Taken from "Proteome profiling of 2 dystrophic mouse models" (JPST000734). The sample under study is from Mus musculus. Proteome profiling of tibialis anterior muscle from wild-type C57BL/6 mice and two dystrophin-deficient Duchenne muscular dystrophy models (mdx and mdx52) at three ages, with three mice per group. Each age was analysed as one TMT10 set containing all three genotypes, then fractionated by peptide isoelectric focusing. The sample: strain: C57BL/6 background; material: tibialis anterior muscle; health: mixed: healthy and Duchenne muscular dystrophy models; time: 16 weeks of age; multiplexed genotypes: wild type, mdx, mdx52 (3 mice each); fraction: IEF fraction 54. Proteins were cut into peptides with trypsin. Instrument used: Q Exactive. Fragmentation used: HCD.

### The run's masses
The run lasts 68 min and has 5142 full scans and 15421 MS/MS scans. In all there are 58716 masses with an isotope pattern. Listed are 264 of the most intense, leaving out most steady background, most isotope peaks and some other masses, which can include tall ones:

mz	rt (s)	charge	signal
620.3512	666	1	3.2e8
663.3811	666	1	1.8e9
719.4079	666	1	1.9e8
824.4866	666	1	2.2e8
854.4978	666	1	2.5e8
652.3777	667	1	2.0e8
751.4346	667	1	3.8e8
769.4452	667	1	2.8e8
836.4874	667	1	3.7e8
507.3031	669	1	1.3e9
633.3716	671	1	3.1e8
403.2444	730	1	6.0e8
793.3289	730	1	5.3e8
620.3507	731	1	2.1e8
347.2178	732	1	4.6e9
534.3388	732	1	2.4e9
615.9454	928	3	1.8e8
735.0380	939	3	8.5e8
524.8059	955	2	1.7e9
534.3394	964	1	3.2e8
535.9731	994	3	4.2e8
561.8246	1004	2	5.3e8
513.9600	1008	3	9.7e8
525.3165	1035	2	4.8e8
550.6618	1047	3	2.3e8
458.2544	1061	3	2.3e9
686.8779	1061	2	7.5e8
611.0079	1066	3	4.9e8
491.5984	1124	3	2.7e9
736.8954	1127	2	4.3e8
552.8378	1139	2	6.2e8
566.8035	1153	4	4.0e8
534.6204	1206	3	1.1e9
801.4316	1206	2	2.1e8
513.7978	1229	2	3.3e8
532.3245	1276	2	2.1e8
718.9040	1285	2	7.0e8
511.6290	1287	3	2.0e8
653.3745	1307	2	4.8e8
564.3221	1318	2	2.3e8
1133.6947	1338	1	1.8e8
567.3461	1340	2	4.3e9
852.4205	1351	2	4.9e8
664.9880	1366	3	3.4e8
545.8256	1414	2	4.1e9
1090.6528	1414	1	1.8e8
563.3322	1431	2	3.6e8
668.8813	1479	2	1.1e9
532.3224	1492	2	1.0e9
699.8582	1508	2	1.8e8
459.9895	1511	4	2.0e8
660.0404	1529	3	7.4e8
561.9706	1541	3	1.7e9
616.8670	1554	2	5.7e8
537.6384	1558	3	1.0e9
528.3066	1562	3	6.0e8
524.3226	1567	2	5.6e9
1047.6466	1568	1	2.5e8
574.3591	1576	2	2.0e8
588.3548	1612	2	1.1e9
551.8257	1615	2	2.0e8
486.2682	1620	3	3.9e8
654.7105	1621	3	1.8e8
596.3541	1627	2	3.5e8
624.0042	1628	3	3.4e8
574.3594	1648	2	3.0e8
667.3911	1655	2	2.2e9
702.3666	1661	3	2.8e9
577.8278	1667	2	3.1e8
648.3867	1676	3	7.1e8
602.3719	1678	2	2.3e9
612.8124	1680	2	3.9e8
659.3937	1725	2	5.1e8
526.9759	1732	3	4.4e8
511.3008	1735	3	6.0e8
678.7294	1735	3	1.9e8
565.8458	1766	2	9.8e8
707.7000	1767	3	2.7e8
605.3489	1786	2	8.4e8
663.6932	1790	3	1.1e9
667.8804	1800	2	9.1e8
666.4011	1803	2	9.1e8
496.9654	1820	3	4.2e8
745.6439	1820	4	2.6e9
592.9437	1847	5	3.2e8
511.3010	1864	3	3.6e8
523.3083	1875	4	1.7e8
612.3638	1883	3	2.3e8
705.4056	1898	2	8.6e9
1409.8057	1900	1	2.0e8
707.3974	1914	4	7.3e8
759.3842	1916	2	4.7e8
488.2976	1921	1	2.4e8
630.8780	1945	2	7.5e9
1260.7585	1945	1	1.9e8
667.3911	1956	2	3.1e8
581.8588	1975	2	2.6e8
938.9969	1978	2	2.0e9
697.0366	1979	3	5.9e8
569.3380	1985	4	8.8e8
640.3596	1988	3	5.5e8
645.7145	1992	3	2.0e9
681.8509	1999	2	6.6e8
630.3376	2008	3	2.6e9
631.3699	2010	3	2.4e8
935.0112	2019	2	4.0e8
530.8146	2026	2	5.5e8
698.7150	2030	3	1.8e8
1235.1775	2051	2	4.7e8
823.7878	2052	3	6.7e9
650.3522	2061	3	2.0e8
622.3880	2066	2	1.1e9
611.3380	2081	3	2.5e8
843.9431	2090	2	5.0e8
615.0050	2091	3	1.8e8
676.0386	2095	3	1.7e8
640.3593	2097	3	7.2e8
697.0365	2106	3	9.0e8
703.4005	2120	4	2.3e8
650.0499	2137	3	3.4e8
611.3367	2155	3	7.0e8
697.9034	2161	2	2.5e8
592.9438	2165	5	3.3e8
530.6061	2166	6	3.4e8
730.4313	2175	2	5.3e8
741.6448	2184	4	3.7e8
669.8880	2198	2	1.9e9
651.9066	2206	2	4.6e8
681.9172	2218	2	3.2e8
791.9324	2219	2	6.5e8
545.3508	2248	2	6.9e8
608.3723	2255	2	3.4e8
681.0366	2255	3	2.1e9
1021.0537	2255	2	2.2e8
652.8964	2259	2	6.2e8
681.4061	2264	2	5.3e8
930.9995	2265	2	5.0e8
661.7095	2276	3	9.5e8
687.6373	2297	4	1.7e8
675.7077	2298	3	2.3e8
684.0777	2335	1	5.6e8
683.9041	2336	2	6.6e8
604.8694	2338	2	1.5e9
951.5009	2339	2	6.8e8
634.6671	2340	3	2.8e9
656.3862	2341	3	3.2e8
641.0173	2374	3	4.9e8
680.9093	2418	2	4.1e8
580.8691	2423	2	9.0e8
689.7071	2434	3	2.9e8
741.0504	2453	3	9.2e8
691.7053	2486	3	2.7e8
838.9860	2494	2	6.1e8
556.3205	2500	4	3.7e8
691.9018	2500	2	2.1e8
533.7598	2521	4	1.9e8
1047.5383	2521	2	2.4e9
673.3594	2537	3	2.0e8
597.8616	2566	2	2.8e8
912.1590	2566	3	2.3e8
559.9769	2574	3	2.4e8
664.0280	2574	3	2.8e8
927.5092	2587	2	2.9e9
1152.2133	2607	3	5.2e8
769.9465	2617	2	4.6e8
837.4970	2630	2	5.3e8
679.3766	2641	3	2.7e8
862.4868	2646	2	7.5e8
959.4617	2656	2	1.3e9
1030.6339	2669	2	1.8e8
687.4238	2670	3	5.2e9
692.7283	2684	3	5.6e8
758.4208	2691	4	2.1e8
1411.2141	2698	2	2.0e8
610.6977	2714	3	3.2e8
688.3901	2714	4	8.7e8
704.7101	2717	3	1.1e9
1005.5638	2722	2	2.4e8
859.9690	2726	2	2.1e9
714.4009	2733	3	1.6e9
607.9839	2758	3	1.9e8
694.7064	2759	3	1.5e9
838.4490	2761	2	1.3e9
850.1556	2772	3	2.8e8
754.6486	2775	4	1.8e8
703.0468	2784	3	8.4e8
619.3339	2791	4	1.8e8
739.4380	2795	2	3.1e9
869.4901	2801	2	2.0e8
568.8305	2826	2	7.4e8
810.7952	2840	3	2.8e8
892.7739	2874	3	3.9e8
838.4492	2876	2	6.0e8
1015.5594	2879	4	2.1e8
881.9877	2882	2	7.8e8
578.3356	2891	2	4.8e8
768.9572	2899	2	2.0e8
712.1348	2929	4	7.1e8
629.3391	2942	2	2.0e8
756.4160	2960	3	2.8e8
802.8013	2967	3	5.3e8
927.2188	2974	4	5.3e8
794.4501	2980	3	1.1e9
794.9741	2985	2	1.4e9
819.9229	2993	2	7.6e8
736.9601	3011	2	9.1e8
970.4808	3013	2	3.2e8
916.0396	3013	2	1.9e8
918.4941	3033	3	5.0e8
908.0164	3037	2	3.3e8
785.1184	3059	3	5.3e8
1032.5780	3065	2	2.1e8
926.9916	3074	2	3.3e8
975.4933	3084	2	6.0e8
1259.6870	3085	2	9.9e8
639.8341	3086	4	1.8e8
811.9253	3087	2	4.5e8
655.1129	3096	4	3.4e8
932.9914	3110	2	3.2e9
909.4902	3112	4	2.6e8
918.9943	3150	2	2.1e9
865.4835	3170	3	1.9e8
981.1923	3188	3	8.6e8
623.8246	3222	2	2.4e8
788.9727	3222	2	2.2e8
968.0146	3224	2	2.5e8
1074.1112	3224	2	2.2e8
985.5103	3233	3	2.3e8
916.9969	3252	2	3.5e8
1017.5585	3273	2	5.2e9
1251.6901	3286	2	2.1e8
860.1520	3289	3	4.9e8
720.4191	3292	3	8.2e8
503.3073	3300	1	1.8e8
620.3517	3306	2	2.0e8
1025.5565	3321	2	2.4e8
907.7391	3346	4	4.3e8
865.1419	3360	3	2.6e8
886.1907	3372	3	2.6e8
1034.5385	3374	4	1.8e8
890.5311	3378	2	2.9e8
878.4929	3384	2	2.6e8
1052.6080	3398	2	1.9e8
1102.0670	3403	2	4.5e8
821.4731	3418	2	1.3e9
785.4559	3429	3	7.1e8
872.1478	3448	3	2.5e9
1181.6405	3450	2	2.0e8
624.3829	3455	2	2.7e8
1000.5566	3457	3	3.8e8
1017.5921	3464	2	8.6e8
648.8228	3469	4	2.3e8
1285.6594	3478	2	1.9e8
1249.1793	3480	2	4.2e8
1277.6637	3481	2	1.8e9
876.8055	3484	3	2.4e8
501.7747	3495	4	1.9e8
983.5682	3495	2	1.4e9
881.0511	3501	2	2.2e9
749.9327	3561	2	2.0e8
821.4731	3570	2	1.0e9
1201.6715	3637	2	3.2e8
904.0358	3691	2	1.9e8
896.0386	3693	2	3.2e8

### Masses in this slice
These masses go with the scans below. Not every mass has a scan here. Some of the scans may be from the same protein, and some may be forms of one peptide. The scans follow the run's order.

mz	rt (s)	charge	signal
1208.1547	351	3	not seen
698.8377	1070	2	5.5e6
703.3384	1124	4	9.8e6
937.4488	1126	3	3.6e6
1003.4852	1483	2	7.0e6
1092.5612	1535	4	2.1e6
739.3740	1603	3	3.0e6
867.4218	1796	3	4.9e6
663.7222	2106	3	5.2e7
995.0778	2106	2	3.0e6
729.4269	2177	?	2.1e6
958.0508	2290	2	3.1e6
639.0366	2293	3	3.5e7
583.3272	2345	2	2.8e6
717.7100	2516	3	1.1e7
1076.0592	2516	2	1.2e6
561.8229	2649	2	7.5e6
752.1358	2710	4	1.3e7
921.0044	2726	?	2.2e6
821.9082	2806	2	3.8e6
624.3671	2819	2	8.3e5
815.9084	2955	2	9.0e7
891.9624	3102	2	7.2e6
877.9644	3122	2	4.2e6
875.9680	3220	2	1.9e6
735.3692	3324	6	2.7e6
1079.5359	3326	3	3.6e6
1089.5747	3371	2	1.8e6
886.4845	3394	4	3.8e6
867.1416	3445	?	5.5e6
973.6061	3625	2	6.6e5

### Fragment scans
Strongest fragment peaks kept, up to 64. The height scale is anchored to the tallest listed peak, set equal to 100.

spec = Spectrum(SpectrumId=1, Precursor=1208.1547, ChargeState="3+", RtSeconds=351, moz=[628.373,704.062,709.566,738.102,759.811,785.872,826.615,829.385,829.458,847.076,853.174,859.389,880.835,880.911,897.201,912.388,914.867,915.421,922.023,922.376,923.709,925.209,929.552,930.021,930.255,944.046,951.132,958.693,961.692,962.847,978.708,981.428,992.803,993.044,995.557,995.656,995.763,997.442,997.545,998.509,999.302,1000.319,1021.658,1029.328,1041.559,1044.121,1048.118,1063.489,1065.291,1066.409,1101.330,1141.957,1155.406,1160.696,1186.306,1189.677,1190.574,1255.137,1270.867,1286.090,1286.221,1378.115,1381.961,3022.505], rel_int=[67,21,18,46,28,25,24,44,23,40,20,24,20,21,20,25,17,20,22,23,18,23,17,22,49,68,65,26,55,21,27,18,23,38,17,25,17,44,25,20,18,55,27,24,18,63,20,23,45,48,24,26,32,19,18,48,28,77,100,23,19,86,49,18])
Plausible peptides: unidentified

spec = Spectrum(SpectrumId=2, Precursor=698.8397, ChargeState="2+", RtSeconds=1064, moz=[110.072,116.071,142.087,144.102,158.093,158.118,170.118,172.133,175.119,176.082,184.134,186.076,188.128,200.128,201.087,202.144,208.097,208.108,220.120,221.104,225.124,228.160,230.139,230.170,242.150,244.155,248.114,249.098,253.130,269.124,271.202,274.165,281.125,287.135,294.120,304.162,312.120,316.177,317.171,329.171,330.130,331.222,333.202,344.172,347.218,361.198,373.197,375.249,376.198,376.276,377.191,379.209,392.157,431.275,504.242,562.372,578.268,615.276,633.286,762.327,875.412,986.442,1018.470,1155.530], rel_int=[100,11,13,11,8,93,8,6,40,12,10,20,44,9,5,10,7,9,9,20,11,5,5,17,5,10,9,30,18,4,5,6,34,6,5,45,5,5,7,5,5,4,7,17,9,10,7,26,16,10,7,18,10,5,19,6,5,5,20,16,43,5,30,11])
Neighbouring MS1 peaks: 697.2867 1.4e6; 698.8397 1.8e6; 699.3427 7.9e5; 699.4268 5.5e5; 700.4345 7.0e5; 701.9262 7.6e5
Plausible peptides: no reliable match

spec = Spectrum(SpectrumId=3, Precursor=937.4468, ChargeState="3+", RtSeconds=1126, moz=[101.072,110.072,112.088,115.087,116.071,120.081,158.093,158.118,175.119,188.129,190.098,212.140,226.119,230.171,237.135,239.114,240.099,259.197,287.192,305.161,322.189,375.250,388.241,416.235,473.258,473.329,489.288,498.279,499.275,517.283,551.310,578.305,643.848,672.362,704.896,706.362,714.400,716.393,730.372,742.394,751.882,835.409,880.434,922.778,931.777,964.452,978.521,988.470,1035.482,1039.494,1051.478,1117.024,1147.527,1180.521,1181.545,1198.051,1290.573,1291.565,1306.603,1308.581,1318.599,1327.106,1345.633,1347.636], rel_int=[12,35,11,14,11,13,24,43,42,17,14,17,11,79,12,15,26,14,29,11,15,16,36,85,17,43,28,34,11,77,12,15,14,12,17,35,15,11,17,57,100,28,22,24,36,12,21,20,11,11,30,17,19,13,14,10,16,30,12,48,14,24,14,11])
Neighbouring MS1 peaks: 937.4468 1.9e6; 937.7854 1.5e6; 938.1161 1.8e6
Plausible peptides: {"[TMT6plex]-GETPQPRPGHTDQESEEQQQFR": 0.99}
Peak identities: 751.882 (b12²⁺); 416.235 (b2); 230.171 (intact tag); 517.283 (b3); 742.394 (b5); 1308.581 (y10); 175.119 (y1); 388.241 (a2); 931.777 (precursor-NH3³⁺); 110.072 (Imm-H); 706.362 (y5); 498.279 (b7²⁺); 1051.478 (y8); 1291.565 (y10-NH3); 287.192 (b1); 489.288 (a3); 835.409 (y6); 158.093 (y1-NH3); 880.434 (b14²⁺); 978.521 (b7-NH3); 988.470 (b16²⁺); 1147.527 (y19²⁺); 1117.024 (b18²⁺); 1290.573 (y10-H2O); 322.189 (y2); 714.400 (a5); 239.114 (HT internal); 578.305 (y4); 259.197 (a1); 1318.599 (b21²⁺); 643.848 (b10²⁺); 1180.521 (y9); 120.081 (Imm-F); 964.452 (y7); 101.072 (Imm-Q); 305.161 (y2-NH3); 112.088 (Imm-R-NH3); 499.275 (b3-H2O); 226.119 (PQ internal); 1198.051 (y20²⁺)

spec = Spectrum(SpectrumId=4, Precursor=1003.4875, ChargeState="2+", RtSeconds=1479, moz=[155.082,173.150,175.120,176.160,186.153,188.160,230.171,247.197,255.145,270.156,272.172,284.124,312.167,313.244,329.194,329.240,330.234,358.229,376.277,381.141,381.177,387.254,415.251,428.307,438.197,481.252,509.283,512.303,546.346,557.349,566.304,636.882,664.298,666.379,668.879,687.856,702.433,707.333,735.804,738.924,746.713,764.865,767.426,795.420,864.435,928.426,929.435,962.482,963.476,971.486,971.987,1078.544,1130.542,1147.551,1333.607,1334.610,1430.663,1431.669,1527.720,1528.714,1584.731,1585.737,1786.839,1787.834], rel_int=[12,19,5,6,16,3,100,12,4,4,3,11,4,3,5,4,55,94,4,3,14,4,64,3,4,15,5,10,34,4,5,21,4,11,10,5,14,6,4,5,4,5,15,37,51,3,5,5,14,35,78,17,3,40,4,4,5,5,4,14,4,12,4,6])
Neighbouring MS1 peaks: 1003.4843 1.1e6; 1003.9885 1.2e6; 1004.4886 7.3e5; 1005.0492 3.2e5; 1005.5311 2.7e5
Plausible peptides: {"[TMT6plex]-QGPPGEPGEP[Oxidation]GGSGPMGPR": 0.90, "[TMT6plex]-QGPPGEPGEPGGSGPM[Oxidation]GPR": 0.10}
Peak identities (best match): 230.171 (intact tag); 358.229 (b1); 415.251 (b2); 330.234 (a1); 795.420 (b6); 1078.544 (b9); 767.426 (a6); 381.177 (PPGE internal); 1528.714 (b15-H2O); 666.379 (b5); 284.124 (PGE internal); 512.303 (b3); 1431.669 (b14-H2O); 329.194 (y3); 175.120 (y1); 255.145 (y2-NH3); 312.167 (y3-NH3); 438.197 (PGEPG internal); 387.254 (a2); 272.172 (y2); 928.426 (y10)

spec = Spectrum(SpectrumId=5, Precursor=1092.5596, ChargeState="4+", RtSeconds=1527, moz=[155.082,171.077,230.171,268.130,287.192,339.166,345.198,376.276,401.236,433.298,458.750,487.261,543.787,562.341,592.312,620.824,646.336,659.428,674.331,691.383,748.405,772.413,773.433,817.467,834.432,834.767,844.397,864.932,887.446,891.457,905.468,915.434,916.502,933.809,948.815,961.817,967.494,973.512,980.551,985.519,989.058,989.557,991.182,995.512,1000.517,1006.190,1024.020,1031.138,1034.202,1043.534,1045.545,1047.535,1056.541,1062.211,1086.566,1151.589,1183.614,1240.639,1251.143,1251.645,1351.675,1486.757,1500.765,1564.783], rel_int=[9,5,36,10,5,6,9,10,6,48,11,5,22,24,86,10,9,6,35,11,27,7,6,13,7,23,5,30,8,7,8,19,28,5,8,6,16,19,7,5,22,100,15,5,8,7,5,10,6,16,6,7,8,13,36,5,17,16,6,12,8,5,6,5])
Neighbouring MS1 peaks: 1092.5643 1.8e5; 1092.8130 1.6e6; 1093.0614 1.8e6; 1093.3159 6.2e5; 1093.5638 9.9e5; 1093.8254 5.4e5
Plausible peptides: {"[TMT6plex]-GNSGEP[Oxidation]GAP[Oxidation]GNK[TMT6plex]GDTGAK[TMT6plex]GEP[Oxidation]GATGVQGPP[Oxidation]GPAGEEGK[TMT6plex]": 0.75}
Peak identities: 592.312 (y10²⁺); 433.298 (y2); 1086.566 (y9); 230.171 (intact tag); 674.331 (b5); 864.932 (b14²⁺); 916.502 (y7); 748.405 (y5); 562.341 (y3); 543.787 (y9²⁺); 915.434 (b8); 973.512 (y8); 1183.614 (y10); 1240.639 (y11); 967.494 (b25³⁺); 1062.211 (b28³⁺); 1251.645 (b20²⁺ iso1); 458.750 (y7²⁺); 691.383 (y4); 268.130 (GPP[Oxidation] internal); 620.824 (y11²⁺); 376.276 (y1); 646.336 (a5); 155.082 (GP internal); 1351.675 (y12-NH3); 1000.517 (b26³⁺); 887.446 (a8); 834.432 (b20³⁺); 772.413 (b18³⁺); 339.166 (P[Oxidation]GPA internal); 1251.143 (b20²⁺); 401.236 (b2); 487.261 (y8²⁺); 844.397 (b7); 171.077 (P[Oxidation]G internal); 287.192 (b1); 1151.589 (y30³⁺)

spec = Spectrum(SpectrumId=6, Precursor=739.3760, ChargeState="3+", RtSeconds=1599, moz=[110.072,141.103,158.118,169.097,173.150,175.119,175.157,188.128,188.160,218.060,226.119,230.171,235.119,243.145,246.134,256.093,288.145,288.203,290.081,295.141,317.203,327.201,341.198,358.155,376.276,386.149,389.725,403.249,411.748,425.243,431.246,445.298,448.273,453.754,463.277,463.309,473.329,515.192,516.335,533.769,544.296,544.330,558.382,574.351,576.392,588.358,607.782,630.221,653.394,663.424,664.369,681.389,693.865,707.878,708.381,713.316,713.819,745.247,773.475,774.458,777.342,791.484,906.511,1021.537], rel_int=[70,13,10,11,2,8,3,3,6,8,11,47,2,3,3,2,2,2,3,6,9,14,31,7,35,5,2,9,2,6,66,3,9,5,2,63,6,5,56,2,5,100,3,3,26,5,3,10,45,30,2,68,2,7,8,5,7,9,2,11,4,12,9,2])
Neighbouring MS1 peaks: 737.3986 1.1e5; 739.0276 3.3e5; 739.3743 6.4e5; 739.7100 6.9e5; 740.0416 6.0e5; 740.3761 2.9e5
Plausible peptides: {"[TMT6plex]-SNLHPAGC[Carbamidomethyl]EDDQSLSK[TMT6plex]": 0.99}
Peak identities: 544.330 (b3); 110.072 (Imm-H); 681.389 (b4); 431.246 (b2); 463.309 (y2); 516.335 (a3); 230.171 (intact tag); 653.394 (a4); 376.276 (y1); 341.198 (b4²⁺); 663.424 (y4); 576.392 (y3); 141.103 (PA-CO internal); 791.484 (y5); 226.119 (PAG internal); 169.097 (PA internal); 774.458 (y5-NH3); 630.221 (PAGC[Carbamidomethyl]ED internal); 403.249 (a2); 317.203 (b1); 218.060 (GC[Carbamidomethyl] internal); 713.819 (b11²⁺ iso1); 425.243 (b6²⁺); 386.149 (PAGC[Carbamidomethyl] internal); 713.316 (b11²⁺); 515.192 (PAGC[Carbamidomethyl]E internal); 453.754 (b7²⁺); 777.342 (b12²⁺); 290.081 (C[Carbamidomethyl]E internal); 558.382 (y3-H2O); 445.298 (y2-H2O); 235.119 (HP internal); 664.369 (b4-NH3); 533.769 (b8²⁺); 773.475 (y5-H2O); 389.725 (b5²⁺); 1021.537 (y7)

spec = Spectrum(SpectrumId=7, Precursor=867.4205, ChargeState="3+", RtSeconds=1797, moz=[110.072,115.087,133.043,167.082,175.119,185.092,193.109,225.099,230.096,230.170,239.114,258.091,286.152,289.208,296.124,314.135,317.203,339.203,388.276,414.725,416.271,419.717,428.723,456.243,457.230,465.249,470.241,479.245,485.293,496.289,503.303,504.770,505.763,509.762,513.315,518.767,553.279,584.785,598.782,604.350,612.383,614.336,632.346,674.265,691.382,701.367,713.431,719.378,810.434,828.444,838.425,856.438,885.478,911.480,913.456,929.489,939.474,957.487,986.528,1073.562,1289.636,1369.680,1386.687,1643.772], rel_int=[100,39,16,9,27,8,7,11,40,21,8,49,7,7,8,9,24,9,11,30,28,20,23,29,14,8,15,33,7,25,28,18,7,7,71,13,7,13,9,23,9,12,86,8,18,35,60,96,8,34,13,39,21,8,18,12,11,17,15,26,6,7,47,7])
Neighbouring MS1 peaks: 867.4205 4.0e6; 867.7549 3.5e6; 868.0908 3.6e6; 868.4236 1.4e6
Plausible peptides: {"[TMT6plex]-SVSESHTPC[Carbamidomethyl]PSESTGDTVPLQR": 0.99}
Peak identities: 110.072 (Imm-H); 719.378 (b5); 632.346 (b4); 513.315 (y4); 713.431 (y6); 258.091 (PC[Carbamidomethyl] internal); 1386.687 (y13); 230.096 (PC[Carbamidomethyl]-CO internal); 856.438 (b6); 701.367 (b5-H2O); 828.444 (a6); 479.245 (b7²⁺); 503.303 (b3); 416.271 (b2); 175.119 (y1); 1073.562 (y10); 496.289 (y4-NH3); 317.203 (b1); 428.723 (b6²⁺); 604.350 (a4); 230.170 (intact tag); 885.478 (y8); 419.717 (b6-H2O²⁺); 691.382 (a5); 957.487 (b7); 133.043 (Imm-C(cam)); 470.241 (b7-H2O²⁺); 986.528 (y9); 838.425 (b6-H2O); 518.767 (b8-H2O²⁺); 929.489 (a7); 614.336 (b4-H2O); 388.276 (a2); 939.474 (b7-H2O); 225.099 (SH internal); 598.782 (b9-H2O²⁺); 314.135 (PSE internal); 167.082 (PS-H2O internal); 339.203 (PLQ internal); 612.383 (y5); 296.124 (PSE-H2O internal); 239.114 (HT internal); 185.092 (PS internal); 1643.772 (y15); 485.293 (b3-H2O); 289.208 (a1); 286.152 (y2-NH3); 1289.636 (y12)

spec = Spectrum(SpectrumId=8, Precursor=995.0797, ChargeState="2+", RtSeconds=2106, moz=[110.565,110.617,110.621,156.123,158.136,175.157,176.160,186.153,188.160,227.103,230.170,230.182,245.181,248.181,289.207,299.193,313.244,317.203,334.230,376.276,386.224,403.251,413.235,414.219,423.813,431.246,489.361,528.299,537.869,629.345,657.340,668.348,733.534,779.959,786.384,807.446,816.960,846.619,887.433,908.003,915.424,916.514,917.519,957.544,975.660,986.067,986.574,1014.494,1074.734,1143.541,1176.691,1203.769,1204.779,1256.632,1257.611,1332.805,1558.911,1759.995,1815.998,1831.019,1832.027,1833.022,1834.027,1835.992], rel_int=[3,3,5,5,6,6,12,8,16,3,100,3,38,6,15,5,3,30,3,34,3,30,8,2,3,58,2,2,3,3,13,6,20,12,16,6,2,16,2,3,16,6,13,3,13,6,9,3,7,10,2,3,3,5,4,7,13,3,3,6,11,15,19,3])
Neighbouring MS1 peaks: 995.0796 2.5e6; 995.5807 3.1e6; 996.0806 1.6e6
Plausible peptides: {"[TMT6plex]-SNPEEEVELK[TMT6plex]K[TMT6plex]": 0.99}
Peak identities: 230.170 (intact tag); 431.246 (b2); 376.276 (y1); 403.251 (a2); 317.203 (b1); 733.534 (y2); 915.424 (b6); 846.619 (y3); 786.384 (b5); 289.207 (a1); 975.660 (y4); 657.340 (b4); 1558.911 (y9); 779.959 (y9²⁺); 1143.541 (b8); 986.574 (precursor-NH3²⁺); 413.235 (b2-H2O); 1332.805 (y7); 1074.734 (y5); 986.067 (precursor-H2O²⁺); 807.446 (b10²⁺); 1256.632 (b9); 629.345 (a4); 1014.494 (b7); 1204.779 (y6 iso1); 537.869 (y5²⁺); 1203.769 (y6); 227.103 (PE internal); 887.433 (a6); 528.299 (b3); 414.219 (b2-NH3)

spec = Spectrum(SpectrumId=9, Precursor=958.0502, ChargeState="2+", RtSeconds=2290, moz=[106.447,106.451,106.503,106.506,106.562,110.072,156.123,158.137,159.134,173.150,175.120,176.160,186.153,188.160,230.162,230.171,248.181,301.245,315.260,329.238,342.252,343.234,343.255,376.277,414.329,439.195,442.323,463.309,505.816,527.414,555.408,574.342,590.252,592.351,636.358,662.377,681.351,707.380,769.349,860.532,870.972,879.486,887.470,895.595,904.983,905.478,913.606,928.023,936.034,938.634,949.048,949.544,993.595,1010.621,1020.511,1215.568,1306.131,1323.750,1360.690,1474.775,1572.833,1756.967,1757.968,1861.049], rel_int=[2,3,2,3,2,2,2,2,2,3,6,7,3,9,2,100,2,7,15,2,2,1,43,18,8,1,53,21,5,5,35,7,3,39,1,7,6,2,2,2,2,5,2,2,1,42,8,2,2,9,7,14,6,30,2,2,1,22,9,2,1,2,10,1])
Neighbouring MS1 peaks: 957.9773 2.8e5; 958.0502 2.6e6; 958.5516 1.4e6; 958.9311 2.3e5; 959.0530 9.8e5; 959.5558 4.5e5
Plausible peptides: {"[TMT6plex]-LVIPSRDPTDESK[TMT6plex]": 0.99}
Peak identities: 230.171 (intact tag); 442.323 (b2); 343.255 (b1); 905.478 (y6); 592.351 (y3); 555.408 (b3); 1010.621 (b7); 1323.750 (b10); 463.309 (y2); 376.277 (y1); 315.260 (a1); 949.544 (precursor-NH3²⁺); 1360.690 (y10); 414.329 (a2); 662.377 (b10²⁺); 574.342 (y3-H2O); 949.048 (precursor-H2O²⁺); 993.595 (b7-NH3); 527.414 (a3); 505.816 (b7²⁺); 707.380 (y4); 895.595 (b6); 1020.511 (y7); 887.470 (y6-H2O); 1572.833 (y12)

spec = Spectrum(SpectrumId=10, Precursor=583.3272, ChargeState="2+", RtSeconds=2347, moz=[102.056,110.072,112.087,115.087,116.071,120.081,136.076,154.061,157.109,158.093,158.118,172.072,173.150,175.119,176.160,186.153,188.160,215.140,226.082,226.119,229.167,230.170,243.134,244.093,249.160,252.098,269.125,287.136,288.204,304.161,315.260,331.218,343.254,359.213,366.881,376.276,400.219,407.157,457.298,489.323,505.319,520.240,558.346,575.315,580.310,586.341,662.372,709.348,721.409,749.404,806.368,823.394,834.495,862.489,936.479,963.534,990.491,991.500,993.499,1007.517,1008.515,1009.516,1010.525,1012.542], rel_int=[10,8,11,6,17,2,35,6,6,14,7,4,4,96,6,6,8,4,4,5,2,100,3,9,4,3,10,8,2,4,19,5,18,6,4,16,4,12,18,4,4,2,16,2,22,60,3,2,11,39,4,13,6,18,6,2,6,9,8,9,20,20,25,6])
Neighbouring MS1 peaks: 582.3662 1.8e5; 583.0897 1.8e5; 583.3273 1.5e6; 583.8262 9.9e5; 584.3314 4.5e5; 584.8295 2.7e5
Plausible peptides: {"[TMT6plex]-INEYLER": 0.98}
Peak identities: 230.170 (intact tag); 175.119 (y1); 586.341 (b3); 749.404 (b4); 136.076 (Imm-Y); 580.310 (y4); 315.260 (a1); 343.254 (b1); 457.298 (b2); 862.489 (b5); 558.346 (a3); 158.093 (y1-NH3); 823.394 (y6); 407.157 (NEY internal); 721.409 (a4); 112.087 (Imm-R-NH3); 102.056 (Imm-E); 244.093 (NE internal); 287.136 (y2-NH3); 157.109 (y1-H2O); 834.495 (a5); 304.161 (y2); 806.368 (y6-NH3); 215.140 (LE-CO internal); 400.219 (y3-NH3); 226.082 (NE-H2O internal); 243.134 (LE internal); 709.348 (y5); 520.240 (NEYL internal)

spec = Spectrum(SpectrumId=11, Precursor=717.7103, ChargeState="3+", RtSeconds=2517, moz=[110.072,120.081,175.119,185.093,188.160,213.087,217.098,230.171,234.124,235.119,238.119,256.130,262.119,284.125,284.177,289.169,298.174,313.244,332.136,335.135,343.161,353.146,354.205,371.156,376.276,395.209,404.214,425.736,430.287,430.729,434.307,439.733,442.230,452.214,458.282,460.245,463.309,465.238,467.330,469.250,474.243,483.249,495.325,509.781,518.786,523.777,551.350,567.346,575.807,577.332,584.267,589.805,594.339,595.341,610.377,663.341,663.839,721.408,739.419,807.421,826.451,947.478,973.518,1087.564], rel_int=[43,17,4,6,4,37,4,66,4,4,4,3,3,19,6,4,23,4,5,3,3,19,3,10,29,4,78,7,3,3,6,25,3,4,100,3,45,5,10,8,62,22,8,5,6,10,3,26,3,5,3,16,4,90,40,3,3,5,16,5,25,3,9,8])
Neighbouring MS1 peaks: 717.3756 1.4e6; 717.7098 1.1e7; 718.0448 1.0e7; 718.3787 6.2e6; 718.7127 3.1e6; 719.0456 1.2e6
Plausible peptides: {"[TMT6plex]-K[Succinyl]HPDASVNFSEFSK[TMT6plex]": 0.90}
Peak identities: 458.282 (b1); 595.341 (b2); 404.214 (b4²⁺); 230.171 (intact tag); 474.243 (b6-H2O²⁺); 463.309 (y2); 110.072 (Imm-H); 610.377 (y3); 213.087 (PD internal); 376.276 (y1); 567.346 (a2); 439.733 (b5²⁺); 826.451 (y5); 298.174 (b2²⁺); 483.249 (b6²⁺); 284.125 (PDA internal); 120.081 (Imm-F); 739.419 (y4); 589.805 (b8²⁺); 523.777 (b7-H2O²⁺); 371.156 (PDAS internal); 973.518 (y6); 1087.564 (y7); 185.093 (PD-CO internal); 721.408 (y4-H2O); 807.421 (b4); 577.332 (b2-H2O); 234.124 (NF-CO internal); 235.119 (HP internal); 395.209 (b4-H2O²⁺); 289.169 (b2-H2O²⁺); 947.478 (b6-H2O); 584.267 (PDASVN internal); 663.839 (b9²⁺ iso1); 262.119 (NF internal); 430.729 (b5-H2O²⁺); 663.341 (b9²⁺); 430.287 (a1)

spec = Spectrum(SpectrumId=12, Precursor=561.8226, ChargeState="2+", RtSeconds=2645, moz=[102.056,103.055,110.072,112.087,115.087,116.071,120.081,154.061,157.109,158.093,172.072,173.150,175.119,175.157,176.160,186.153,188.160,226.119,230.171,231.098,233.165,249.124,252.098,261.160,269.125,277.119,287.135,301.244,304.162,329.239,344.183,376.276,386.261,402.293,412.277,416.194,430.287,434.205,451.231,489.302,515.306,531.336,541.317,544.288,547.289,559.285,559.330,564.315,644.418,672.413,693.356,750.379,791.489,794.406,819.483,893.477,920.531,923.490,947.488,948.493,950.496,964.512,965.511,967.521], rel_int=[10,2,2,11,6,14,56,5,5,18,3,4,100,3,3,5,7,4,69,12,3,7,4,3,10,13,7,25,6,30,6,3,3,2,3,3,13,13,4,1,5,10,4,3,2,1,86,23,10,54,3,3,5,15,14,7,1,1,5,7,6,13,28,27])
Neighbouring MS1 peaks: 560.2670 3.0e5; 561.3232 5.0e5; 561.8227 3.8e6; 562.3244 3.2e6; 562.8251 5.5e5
Plausible peptides: {"[TMT6plex]-VTEIFER": 0.99}
Peak identities: 175.119 (y1); 559.330 (b3); 230.171 (intact tag); 120.081 (Imm-F); 672.413 (b4); 329.239 (b1); 301.244 (a1); 564.315 (y4); 158.093 (y1-NH3); 794.406 (y6); 819.483 (b5); 430.287 (b2); 434.205 (y3-NH3); 277.119 (FE internal); 231.098 (TE internal); 112.087 (Imm-R-NH3); 531.336 (a3); 644.418 (a4); 102.056 (Imm-E); 287.135 (y2-NH3); 249.124 (FE-CO internal); 344.183 (TEI internal); 304.162 (y2); 157.109 (y1-H2O); 791.489 (a5); 541.317 (b3-H2O); 451.231 (y3); 412.277 (b2-H2O); 693.356 (y5); 261.160 (IF internal); 233.165 (IF-CO internal); 547.289 (y4-NH3); 402.293 (a2)

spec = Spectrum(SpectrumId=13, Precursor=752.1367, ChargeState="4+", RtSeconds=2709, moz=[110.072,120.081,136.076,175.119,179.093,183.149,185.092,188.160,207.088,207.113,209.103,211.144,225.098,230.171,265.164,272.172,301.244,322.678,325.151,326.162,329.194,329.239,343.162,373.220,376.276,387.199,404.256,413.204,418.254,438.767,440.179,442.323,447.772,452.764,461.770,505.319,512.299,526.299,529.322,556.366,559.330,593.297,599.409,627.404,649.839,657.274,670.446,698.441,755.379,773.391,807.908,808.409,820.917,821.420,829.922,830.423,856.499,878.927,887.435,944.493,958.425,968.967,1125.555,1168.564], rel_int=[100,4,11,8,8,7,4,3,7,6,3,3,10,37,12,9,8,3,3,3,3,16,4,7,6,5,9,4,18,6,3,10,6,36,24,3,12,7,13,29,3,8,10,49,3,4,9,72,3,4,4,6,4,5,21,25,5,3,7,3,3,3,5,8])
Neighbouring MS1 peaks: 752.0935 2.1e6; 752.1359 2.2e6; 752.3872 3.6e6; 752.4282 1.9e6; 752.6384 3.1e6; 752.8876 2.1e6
Plausible peptides: {"[TMT6plex]-VINAAHSFYN[Deamidated]GTTTLPISDEDRTPR": 0.98}
Peak identities: 110.072 (Imm-H); 698.441 (b5); 627.404 (b4); 230.171 (intact tag); 452.764 (b7-H2O²⁺); 556.366 (b3); 830.423 (y15²⁺ iso1); 461.770 (b7²⁺); 829.922 (y15²⁺); 418.254 (b6²⁺); 329.239 (b1); 529.322 (y4); 512.299 (y4-NH3); 265.164 (y4²⁺); 136.076 (Imm-Y); 599.409 (a4); 442.323 (b2); 225.098 (HS internal); 272.172 (y2); 670.446 (a5); 175.119 (y1); 301.244 (a1); 593.297 (y10²⁺); 1168.564 (y10-NH3); 207.088 (HS-H2O internal); 183.149 (LP-CO internal); 526.299 (b8-H2O²⁺); 373.220 (y3); 887.435 (y16²⁺); 387.199 (y6²⁺); 821.420 (y15-H2O²⁺ iso1); 120.081 (Imm-F); 657.274 (PISDED internal); 820.917 (y15-H2O²⁺); 413.204 (PISD internal); 773.391 (y6); 968.967 (y17²⁺); 211.144 (LP internal); 958.425 (y8-NH3); 322.678 (y5²⁺); 878.927 (y16-NH3²⁺); 755.379 (y6-H2O); 649.839 (y11²⁺); 209.103 (AH internal)

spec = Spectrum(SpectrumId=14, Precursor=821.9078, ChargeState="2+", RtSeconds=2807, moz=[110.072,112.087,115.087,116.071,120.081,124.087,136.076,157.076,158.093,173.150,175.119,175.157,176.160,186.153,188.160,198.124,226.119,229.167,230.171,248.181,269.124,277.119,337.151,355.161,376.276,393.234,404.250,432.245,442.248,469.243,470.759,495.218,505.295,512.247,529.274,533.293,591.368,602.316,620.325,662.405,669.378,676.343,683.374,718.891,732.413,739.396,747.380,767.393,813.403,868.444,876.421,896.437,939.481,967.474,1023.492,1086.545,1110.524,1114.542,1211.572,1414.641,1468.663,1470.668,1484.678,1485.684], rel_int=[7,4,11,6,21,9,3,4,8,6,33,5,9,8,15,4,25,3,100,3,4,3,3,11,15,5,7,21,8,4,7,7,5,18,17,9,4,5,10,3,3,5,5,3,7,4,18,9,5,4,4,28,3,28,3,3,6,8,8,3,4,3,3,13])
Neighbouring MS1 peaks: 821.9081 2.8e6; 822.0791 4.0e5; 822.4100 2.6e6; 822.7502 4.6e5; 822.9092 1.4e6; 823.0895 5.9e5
Plausible peptides: {"[TMT6plex]-W[Oxidation]TSFEAFPQER": 0.90}
Peak identities: 230.171 (intact tag); 175.119 (y1); 896.437 (b5); 967.474 (b6); 226.119 (PQ internal); 432.245 (b1); 120.081 (Imm-F); 747.380 (y6); 512.247 (y8²⁺); 529.274 (y4); 355.161 (PQE internal); 620.325 (b3); 767.393 (b4); 533.293 (b2); 158.093 (y1-NH3); 1114.542 (b7); 404.250 (a1); 1110.524 (y9); 602.316 (b3-H2O); 505.295 (a2); 676.343 (y5); 813.403 (precursor-NH3²⁺); 112.087 (Imm-R-NH3); 739.396 (a4); 198.124 (PQ-CO internal); 876.421 (y7); 868.444 (a5); 939.481 (a6); 1086.545 (a7); 277.119 (FE internal); 1023.492 (y8); 337.151 (PQE-H2O internal)

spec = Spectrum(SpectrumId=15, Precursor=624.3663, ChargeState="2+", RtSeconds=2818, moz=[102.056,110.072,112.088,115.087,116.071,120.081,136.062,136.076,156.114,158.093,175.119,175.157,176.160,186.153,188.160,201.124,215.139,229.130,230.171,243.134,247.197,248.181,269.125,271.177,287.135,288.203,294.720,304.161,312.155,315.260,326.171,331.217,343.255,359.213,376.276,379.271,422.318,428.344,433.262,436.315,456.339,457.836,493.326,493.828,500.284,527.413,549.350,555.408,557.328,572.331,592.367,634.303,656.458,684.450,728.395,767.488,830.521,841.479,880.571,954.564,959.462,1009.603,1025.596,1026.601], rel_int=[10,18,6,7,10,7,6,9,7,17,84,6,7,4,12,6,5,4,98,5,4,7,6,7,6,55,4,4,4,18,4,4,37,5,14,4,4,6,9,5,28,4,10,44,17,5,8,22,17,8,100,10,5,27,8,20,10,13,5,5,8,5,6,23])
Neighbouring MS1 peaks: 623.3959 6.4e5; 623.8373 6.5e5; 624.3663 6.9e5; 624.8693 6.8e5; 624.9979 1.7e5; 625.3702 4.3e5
Plausible peptides: {"[TMT6plex]-LIVEM[Oxidation]LER": 0.99}
Peak identities: 592.367 (precursor-CH4SO²⁺); 230.171 (intact tag); 175.119 (y1); 343.255 (b1); 456.339 (b2); 684.450 (b4); 555.408 (b3); 767.488 (b5-CH4SO); 315.260 (a1); 500.284 (y4-CH4SO); 158.093 (y1-NH3); 841.479 (y7-CH4SO); 102.056 (Imm-E); 728.395 (y6-CH4SO); 112.088 (Imm-R-NH3); 428.344 (a2); 287.135 (y2-NH3); 880.571 (b6-CH4SO); 656.458 (a4); 527.413 (a3); 304.161 (y2)

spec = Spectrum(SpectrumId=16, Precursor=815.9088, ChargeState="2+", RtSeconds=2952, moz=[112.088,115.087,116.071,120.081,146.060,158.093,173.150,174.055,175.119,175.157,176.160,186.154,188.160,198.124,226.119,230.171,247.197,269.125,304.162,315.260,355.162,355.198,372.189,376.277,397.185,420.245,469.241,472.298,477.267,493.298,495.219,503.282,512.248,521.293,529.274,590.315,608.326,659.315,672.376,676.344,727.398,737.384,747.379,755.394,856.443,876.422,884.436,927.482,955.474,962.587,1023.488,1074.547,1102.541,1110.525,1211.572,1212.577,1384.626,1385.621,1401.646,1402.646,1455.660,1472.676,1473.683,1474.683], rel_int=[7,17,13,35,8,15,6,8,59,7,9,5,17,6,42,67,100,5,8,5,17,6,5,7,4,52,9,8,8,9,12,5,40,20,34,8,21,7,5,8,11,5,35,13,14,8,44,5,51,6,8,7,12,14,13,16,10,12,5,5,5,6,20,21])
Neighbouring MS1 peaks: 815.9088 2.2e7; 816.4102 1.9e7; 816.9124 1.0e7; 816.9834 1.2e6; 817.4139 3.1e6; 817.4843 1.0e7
Compared with scan 14, this peptide measures about 12.00 Da lighter. Shared peaks include that scan's y1, y4, y5, y6, y7, y8, y8²⁺ and y9. Shifted by that mass: that scan's b1 to 420.245, b2 to 521.293, b3 to 608.326, b4 to 755.394, b5 to 884.436.
Plausible peptides: {"[TMT6plex]-W[Trp->Kynurenin]TSFEAFPQER": 0.90}
Peak identities: 230.171 (intact tag); 175.119 (y1); 420.245 (b1); 955.474 (b6); 884.436 (b5); 226.119 (PQ internal); 512.248 (y8²⁺); 747.379 (y6); 120.081 (Imm-F); 529.274 (y4); 608.326 (b3); 521.293 (b2); 355.162 (PQE internal); 1212.577 (y10 iso1); 158.093 (y1-NH3); 856.443 (a5); 1110.525 (y9); 1211.572 (y10); 755.394 (b4); 1102.541 (b7); 727.398 (a4); 493.298 (a2); 676.344 (y5); 876.422 (y7); 1023.488 (y8); 590.315 (b3-H2O); 304.162 (y2); 659.315 (y5-NH3); 1074.547 (a7); 112.088 (Imm-R-NH3); 198.124 (PQ-CO internal); 503.282 (b2-H2O); 927.482 (a6); 737.384 (b4-H2O)

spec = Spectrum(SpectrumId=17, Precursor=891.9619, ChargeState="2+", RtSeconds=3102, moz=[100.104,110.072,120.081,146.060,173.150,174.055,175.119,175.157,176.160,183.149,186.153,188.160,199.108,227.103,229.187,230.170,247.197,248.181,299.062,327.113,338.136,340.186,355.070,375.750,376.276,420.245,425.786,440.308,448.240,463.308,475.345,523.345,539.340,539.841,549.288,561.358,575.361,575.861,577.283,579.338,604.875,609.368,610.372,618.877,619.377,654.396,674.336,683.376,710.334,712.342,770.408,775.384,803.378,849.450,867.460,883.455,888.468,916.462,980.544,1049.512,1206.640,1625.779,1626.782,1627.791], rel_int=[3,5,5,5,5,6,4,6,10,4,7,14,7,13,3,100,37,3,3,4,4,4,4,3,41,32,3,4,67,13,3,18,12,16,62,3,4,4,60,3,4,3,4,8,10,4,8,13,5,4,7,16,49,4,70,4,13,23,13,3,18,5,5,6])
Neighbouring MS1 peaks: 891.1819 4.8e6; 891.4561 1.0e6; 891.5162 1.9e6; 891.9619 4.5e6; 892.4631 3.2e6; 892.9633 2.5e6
Plausible peptides: {"[TMT6plex]-W[Dioxidation]EPELPSC[Carbamidomethyl]FK[TMT6plex]": 0.90}
Peak identities: 230.170 (intact tag); 867.460 (y5); 448.240 (b1); 549.288 (a2); 577.283 (b2); 803.378 (b4); 376.276 (y1); 420.245 (a1); 916.462 (b5); 1206.640 (y8); 523.345 (y2); 775.384 (a4); 683.376 (y3); 980.544 (y6); 227.103 (EP internal); 888.468 (a5); 674.336 (b3); 199.108 (EP-CO internal); 770.408 (y4); 120.081 (Imm-F); 883.455 (precursor-NH3²⁺); 340.186 (PEL internal); 849.450 (y5-H2O)

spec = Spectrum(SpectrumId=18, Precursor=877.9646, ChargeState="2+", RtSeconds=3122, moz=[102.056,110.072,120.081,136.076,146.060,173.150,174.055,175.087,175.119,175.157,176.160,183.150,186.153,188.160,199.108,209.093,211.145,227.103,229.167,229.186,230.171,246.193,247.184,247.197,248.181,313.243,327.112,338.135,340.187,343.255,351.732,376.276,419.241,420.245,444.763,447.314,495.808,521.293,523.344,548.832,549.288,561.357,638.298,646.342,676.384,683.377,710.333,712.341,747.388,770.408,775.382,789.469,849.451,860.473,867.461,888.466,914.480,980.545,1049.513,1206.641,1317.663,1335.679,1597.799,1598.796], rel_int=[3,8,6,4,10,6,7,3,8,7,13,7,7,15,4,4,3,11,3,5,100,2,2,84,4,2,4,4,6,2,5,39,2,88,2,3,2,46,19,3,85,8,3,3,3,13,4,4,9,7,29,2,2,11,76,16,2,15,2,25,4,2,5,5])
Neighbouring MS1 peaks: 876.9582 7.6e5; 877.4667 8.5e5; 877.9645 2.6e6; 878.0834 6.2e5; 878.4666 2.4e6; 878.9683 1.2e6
Against scan 17, this peptide measures about 27.99 Da lighter. The peaks in common include that scan's y1, y2, y3, y4, y5, y6 and y8. Shifted by that mass: that scan's b1 to 420.245, b2 to 549.288, b3 to 646.342, b4 to 775.382, b5 to 888.466.
Plausible peptides: {"[TMT6plex]-W[Trp->Kynurenin]EPELPSC[Carbamidomethyl]FK[TMT6plex]": 0.90}
Peak identities: 230.171 (intact tag); 420.245 (b1); 549.288 (b2); 867.461 (y5); 521.293 (a2); 376.276 (y1); 775.382 (b4); 1206.641 (y8); 523.344 (y2); 888.466 (b5); 980.545 (y6); 683.377 (y3); 860.473 (a5); 227.103 (EP internal); 747.388 (a4); 770.408 (y4); 183.150 (LP-CO internal); 120.081 (Imm-F); 340.187 (PEL internal); 199.108 (EP-CO internal); 209.093 (EP-H2O internal); 1317.663 (y9-H2O); 211.145 (LP internal); 102.056 (Imm-E); 646.342 (b3); 849.451 (y5-H2O); 1335.679 (y9)

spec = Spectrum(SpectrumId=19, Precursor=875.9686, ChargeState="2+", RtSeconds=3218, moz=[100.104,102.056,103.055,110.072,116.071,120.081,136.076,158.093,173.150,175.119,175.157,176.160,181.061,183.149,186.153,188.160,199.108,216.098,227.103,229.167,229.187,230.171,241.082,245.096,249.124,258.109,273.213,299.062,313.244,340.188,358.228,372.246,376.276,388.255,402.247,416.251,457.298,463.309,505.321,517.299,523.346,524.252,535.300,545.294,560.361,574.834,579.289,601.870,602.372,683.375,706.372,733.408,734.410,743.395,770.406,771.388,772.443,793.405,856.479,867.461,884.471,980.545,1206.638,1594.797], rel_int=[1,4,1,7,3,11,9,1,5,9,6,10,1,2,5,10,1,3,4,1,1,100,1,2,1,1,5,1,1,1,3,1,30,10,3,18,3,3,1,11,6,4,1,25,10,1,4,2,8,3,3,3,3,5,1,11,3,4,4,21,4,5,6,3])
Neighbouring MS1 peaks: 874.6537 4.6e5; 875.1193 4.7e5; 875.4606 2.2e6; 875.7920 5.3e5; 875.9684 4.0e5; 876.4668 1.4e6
Compared with scan 18, the neutral mass is about 3.99 Da lighter. Shared peaks include scan 18's y1, y2, y3, y4, y5, y6 and y8. Shifted by that mass: scan 18's b1 to 416.251, b2 to 545.294, b4 to 771.388, b5 to 884.471.
Plausible peptides: {"[TMT6plex]-WEPELPSC[Carbamidomethyl]FK[TMT6plex]": 0.99}
Peak identities: 230.171 (intact tag); 376.276 (y1); 545.294 (b2); 867.461 (y5); 416.251 (b1); 771.388 (b4); 120.081 (Imm-F); 517.299 (a2); 388.255 (a1); 1206.638 (y8); 523.346 (y2); 980.545 (y6); 743.395 (a4); 884.471 (b5); 856.479 (a5); 102.056 (Imm-E); 683.375 (y3); 340.188 (PEL internal); 770.406 (y4)

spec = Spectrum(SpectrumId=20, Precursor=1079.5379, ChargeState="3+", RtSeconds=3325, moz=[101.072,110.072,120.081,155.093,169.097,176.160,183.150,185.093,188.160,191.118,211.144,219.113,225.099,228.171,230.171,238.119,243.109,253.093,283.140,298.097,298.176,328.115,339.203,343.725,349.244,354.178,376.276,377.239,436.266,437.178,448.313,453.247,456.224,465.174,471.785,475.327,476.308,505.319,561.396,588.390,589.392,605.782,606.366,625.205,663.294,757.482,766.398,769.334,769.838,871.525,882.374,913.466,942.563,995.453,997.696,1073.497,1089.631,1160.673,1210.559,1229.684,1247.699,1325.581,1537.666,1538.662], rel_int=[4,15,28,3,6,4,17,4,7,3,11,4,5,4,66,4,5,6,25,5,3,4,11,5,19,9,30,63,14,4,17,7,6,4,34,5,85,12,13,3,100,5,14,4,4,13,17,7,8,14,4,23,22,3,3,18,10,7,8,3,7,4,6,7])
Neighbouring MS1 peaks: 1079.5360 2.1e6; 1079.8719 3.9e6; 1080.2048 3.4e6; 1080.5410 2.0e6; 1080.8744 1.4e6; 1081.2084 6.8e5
Plausible peptides: {"[TMT6plex]-FVLPANAFASPLQNPDN[Deamidated]HC[Carbamidomethyl]FC[Carbamidomethyl]TEK[TMT6plex]": 0.99}
Peak identities: 589.392 (b3); 476.308 (b2); 230.171 (intact tag); 377.239 (b1); 376.276 (y1); 120.081 (Imm-F); 283.140 (PAN internal); 913.466 (y5); 942.563 (b7); 349.244 (a1); 1073.497 (y6); 448.313 (a2); 766.398 (y4); 183.150 (LP-CO internal); 110.072 (Imm-H); 606.366 (y3); 871.525 (b6); 757.482 (b5); 561.396 (a3); 505.319 (y2); 339.203 (PLQ internal); 211.144 (LP internal); 1089.631 (b8); 354.178 (PANA internal); 1210.559 (y7); 769.838 (y10²⁺ iso1); 453.247 (PLQN internal); 1160.673 (b9); 769.334 (y10²⁺); 1538.662 (y10 iso1); 1247.699 (b10); 169.097 (PA internal); 253.093 (N[Deamidated]H internal); 1537.666 (y10); 225.099 (N[Deamidated]H-CO internal); 605.782 (y7²⁺); 298.097 (HC[Carbamidomethyl] internal); 243.109 (QN internal); 465.174 (PDN[Deamidated]H internal); 663.294 (y8²⁺); 219.113 (AF internal); 185.093 (SP internal); 1325.581 (y8); 101.072 (Imm-Q); 328.115 (PDN[Deamidated] internal); 625.205 (PDN[Deamidated]HC[Carbamidomethyl] internal); 298.176 (SPL internal); 191.118 (AF-CO internal); 1229.684 (b10-H2O); 995.453 (y14²⁺)

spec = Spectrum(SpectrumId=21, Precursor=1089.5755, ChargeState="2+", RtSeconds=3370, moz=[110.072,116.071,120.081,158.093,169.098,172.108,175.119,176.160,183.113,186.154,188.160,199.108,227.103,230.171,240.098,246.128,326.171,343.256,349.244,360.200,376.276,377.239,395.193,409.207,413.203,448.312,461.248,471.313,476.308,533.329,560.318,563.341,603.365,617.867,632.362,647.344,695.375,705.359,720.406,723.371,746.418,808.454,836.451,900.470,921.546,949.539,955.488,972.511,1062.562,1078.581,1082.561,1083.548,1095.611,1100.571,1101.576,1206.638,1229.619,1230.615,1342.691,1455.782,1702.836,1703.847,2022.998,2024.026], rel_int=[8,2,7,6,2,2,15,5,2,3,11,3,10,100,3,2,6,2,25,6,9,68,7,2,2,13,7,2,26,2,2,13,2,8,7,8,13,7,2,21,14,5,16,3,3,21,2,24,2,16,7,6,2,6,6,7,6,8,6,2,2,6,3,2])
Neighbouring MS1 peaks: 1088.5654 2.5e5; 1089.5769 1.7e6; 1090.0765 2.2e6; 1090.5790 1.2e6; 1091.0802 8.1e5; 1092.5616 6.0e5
Plausible peptides: {"[TMT6plex]-FVSC[Carbamidomethyl]LLEQPEVSVTGAGR": 0.99}
Peak identities: 230.171 (intact tag); 377.239 (b1); 476.308 (b2); 349.244 (a1); 972.511 (y10); 723.371 (b4); 949.539 (b6); 836.451 (b5); 1078.581 (b7); 175.119 (y1); 746.418 (y8); 695.375 (a4); 448.312 (a2); 563.341 (b3); 227.103 (PE internal); 647.344 (y7); 1230.615 (y12 iso1); 461.248 (y5); 705.359 (b4-H2O); 1206.638 (b8); 1082.561 (y11-H2O); 120.081 (Imm-F); 1101.576 (y11 iso1); 158.093 (y1-NH3); 1100.571 (y11); 1229.619 (y12); 326.171 (PEV internal); 1083.548 (y11-NH3); 1342.691 (y13); 360.200 (y4); 199.108 (PE-CO internal); 921.546 (a6); 1455.782 (y14); 560.318 (y6); 1702.836 (y16); 955.488 (y10-NH3); 413.203 (PEVS internal)

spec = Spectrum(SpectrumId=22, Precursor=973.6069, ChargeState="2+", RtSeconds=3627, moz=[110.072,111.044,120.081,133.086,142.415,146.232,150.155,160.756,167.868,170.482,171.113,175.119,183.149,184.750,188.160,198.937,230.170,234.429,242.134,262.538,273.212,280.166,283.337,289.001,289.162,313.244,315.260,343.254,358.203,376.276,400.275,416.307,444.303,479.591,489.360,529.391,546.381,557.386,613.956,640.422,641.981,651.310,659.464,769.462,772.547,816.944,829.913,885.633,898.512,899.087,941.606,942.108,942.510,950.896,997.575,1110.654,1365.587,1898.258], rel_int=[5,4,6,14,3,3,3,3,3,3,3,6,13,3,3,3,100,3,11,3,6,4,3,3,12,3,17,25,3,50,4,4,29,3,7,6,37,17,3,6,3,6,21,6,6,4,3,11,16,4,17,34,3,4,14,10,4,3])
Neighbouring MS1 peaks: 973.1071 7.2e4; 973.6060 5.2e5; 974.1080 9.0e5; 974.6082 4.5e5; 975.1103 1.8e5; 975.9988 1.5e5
Plausible peptides: {"[TMT6plex]-LTLM[Oxidation]EEVLLLGLK[TMT6plex]": 0.98}
Peak identities: 230.170 (intact tag); 376.276 (y1); 546.381 (y3); 942.108 (precursor-CH4SO²⁺ iso1); 444.303 (b2); 343.254 (b1); 659.464 (y4); 315.260 (a1); 557.386 (b3); 941.606 (precursor-CH4SO²⁺); 898.512 (b6-CH4SO); 997.575 (b7-CH4SO); 885.633 (y6); 1110.654 (b8-CH4SO); 489.360 (y2); 772.547 (y5); 769.462 (b5-CH4SO); 640.422 (b4-CH4SO); 529.391 (a3); 416.307 (a2)

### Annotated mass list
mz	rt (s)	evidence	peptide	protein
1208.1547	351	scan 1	not assigned	-
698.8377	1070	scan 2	not assigned	-
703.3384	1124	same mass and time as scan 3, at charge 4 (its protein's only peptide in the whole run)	[TMT6plex]-GETPQPRPGHTDQESEEQQQFR	Capn3 (rests on one peptide)
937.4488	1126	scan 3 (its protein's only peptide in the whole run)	[TMT6plex]-GETPQPRPGHTDQESEEQQQFR	Capn3 (rests on one peptide)
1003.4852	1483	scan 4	[TMT6plex]-QGPPGEPGEP[Oxidation]GGSGPMGPR (site uncertain)	Col1a1
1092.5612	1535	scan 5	[TMT6plex]-GNSGEP[Oxidation]GAP[Oxidation]GNK[TMT6plex]GDTGAK[TMT6plex]GEP[Oxidation]GATGVQGPP[Oxidation]GPAGEEGK[TMT6plex] (uncertain)	Col1a1, if the peptide is right
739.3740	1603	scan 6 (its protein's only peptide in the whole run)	[TMT6plex]-SNLHPAGC[Carbamidomethyl]EDDQSLSK[TMT6plex]	Flcn (rests on one peptide)
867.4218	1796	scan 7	[TMT6plex]-SVSESHTPC[Carbamidomethyl]PSESTGDTVPLQR	Tbc1d22a
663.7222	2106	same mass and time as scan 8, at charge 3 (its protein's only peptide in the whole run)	[TMT6plex]-SNPEEEVELK[TMT6plex]K[TMT6plex]	Bag1 (rests on one peptide)
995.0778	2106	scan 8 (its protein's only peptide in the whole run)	[TMT6plex]-SNPEEEVELK[TMT6plex]K[TMT6plex]	Bag1 (rests on one peptide)
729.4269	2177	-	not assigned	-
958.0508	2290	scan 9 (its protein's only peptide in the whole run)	[TMT6plex]-LVIPSRDPTDESK[TMT6plex]	Tns1 (rests on one peptide)
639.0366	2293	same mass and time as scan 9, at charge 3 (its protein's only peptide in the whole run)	[TMT6plex]-LVIPSRDPTDESK[TMT6plex]	Tns1 (rests on one peptide)
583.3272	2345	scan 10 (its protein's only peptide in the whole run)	[TMT6plex]-INEYLER	Capn7 (rests on one peptide)
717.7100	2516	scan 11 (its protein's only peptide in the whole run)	[TMT6plex]-K[Succinyl]HPDASVNFSEFSK[TMT6plex]	Hmgb1 (rests on one peptide)
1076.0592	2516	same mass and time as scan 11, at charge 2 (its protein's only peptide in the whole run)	[TMT6plex]-K[Succinyl]HPDASVNFSEFSK[TMT6plex]	Hmgb1 (rests on one peptide)
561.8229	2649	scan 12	[TMT6plex]-VTEIFER	Tbc1d22a
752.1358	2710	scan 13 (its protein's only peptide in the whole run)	[TMT6plex]-VINAAHSFYN[Deamidated]GTTTLPISDEDRTPR	Gmps (rests on one peptide)
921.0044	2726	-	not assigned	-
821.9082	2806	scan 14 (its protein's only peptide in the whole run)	[TMT6plex]-W[Oxidation]TSFEAFPQER	Klhl40 (rests on one peptide)
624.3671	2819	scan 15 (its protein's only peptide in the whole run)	[TMT6plex]-LIVEM[Oxidation]LER	Macf1 (rests on one peptide)
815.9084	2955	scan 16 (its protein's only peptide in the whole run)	[TMT6plex]-W[Trp->Kynurenin]TSFEAFPQER	Klhl40 (rests on one peptide)
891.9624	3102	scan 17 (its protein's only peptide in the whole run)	[TMT6plex]-W[Dioxidation]EPELPSC[Carbamidomethyl]FK[TMT6plex]	Cr1l (rests on one peptide)
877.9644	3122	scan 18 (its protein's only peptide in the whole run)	[TMT6plex]-W[Trp->Kynurenin]EPELPSC[Carbamidomethyl]FK[TMT6plex]	Cr1l (rests on one peptide)
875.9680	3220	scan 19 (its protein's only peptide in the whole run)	[TMT6plex]-WEPELPSC[Carbamidomethyl]FK[TMT6plex]	Cr1l (rests on one peptide)
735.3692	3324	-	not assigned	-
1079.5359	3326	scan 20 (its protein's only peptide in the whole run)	[TMT6plex]-FVLPANAFASPLQNPDN[Deamidated]HC[Carbamidomethyl]FC[Carbamidomethyl]TEK[TMT6plex]	Cd36 (rests on one peptide)
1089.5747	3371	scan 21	[TMT6plex]-FVSC[Carbamidomethyl]LLEQPEVSVTGAGR	Rab3gap1
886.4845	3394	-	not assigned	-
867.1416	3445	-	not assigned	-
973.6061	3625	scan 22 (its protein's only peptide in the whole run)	[TMT6plex]-LTLM[Oxidation]EEVLLLGLK[TMT6plex]	Golph3 (or a close relative) (rests on one peptide)

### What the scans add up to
- Scans 7 and 12: 2 peptides of TBC1 domain family member 22A (Tbc1d22a, Q8R5A6). These scans cover residues 142-163 and 297-303 of its 516 residues.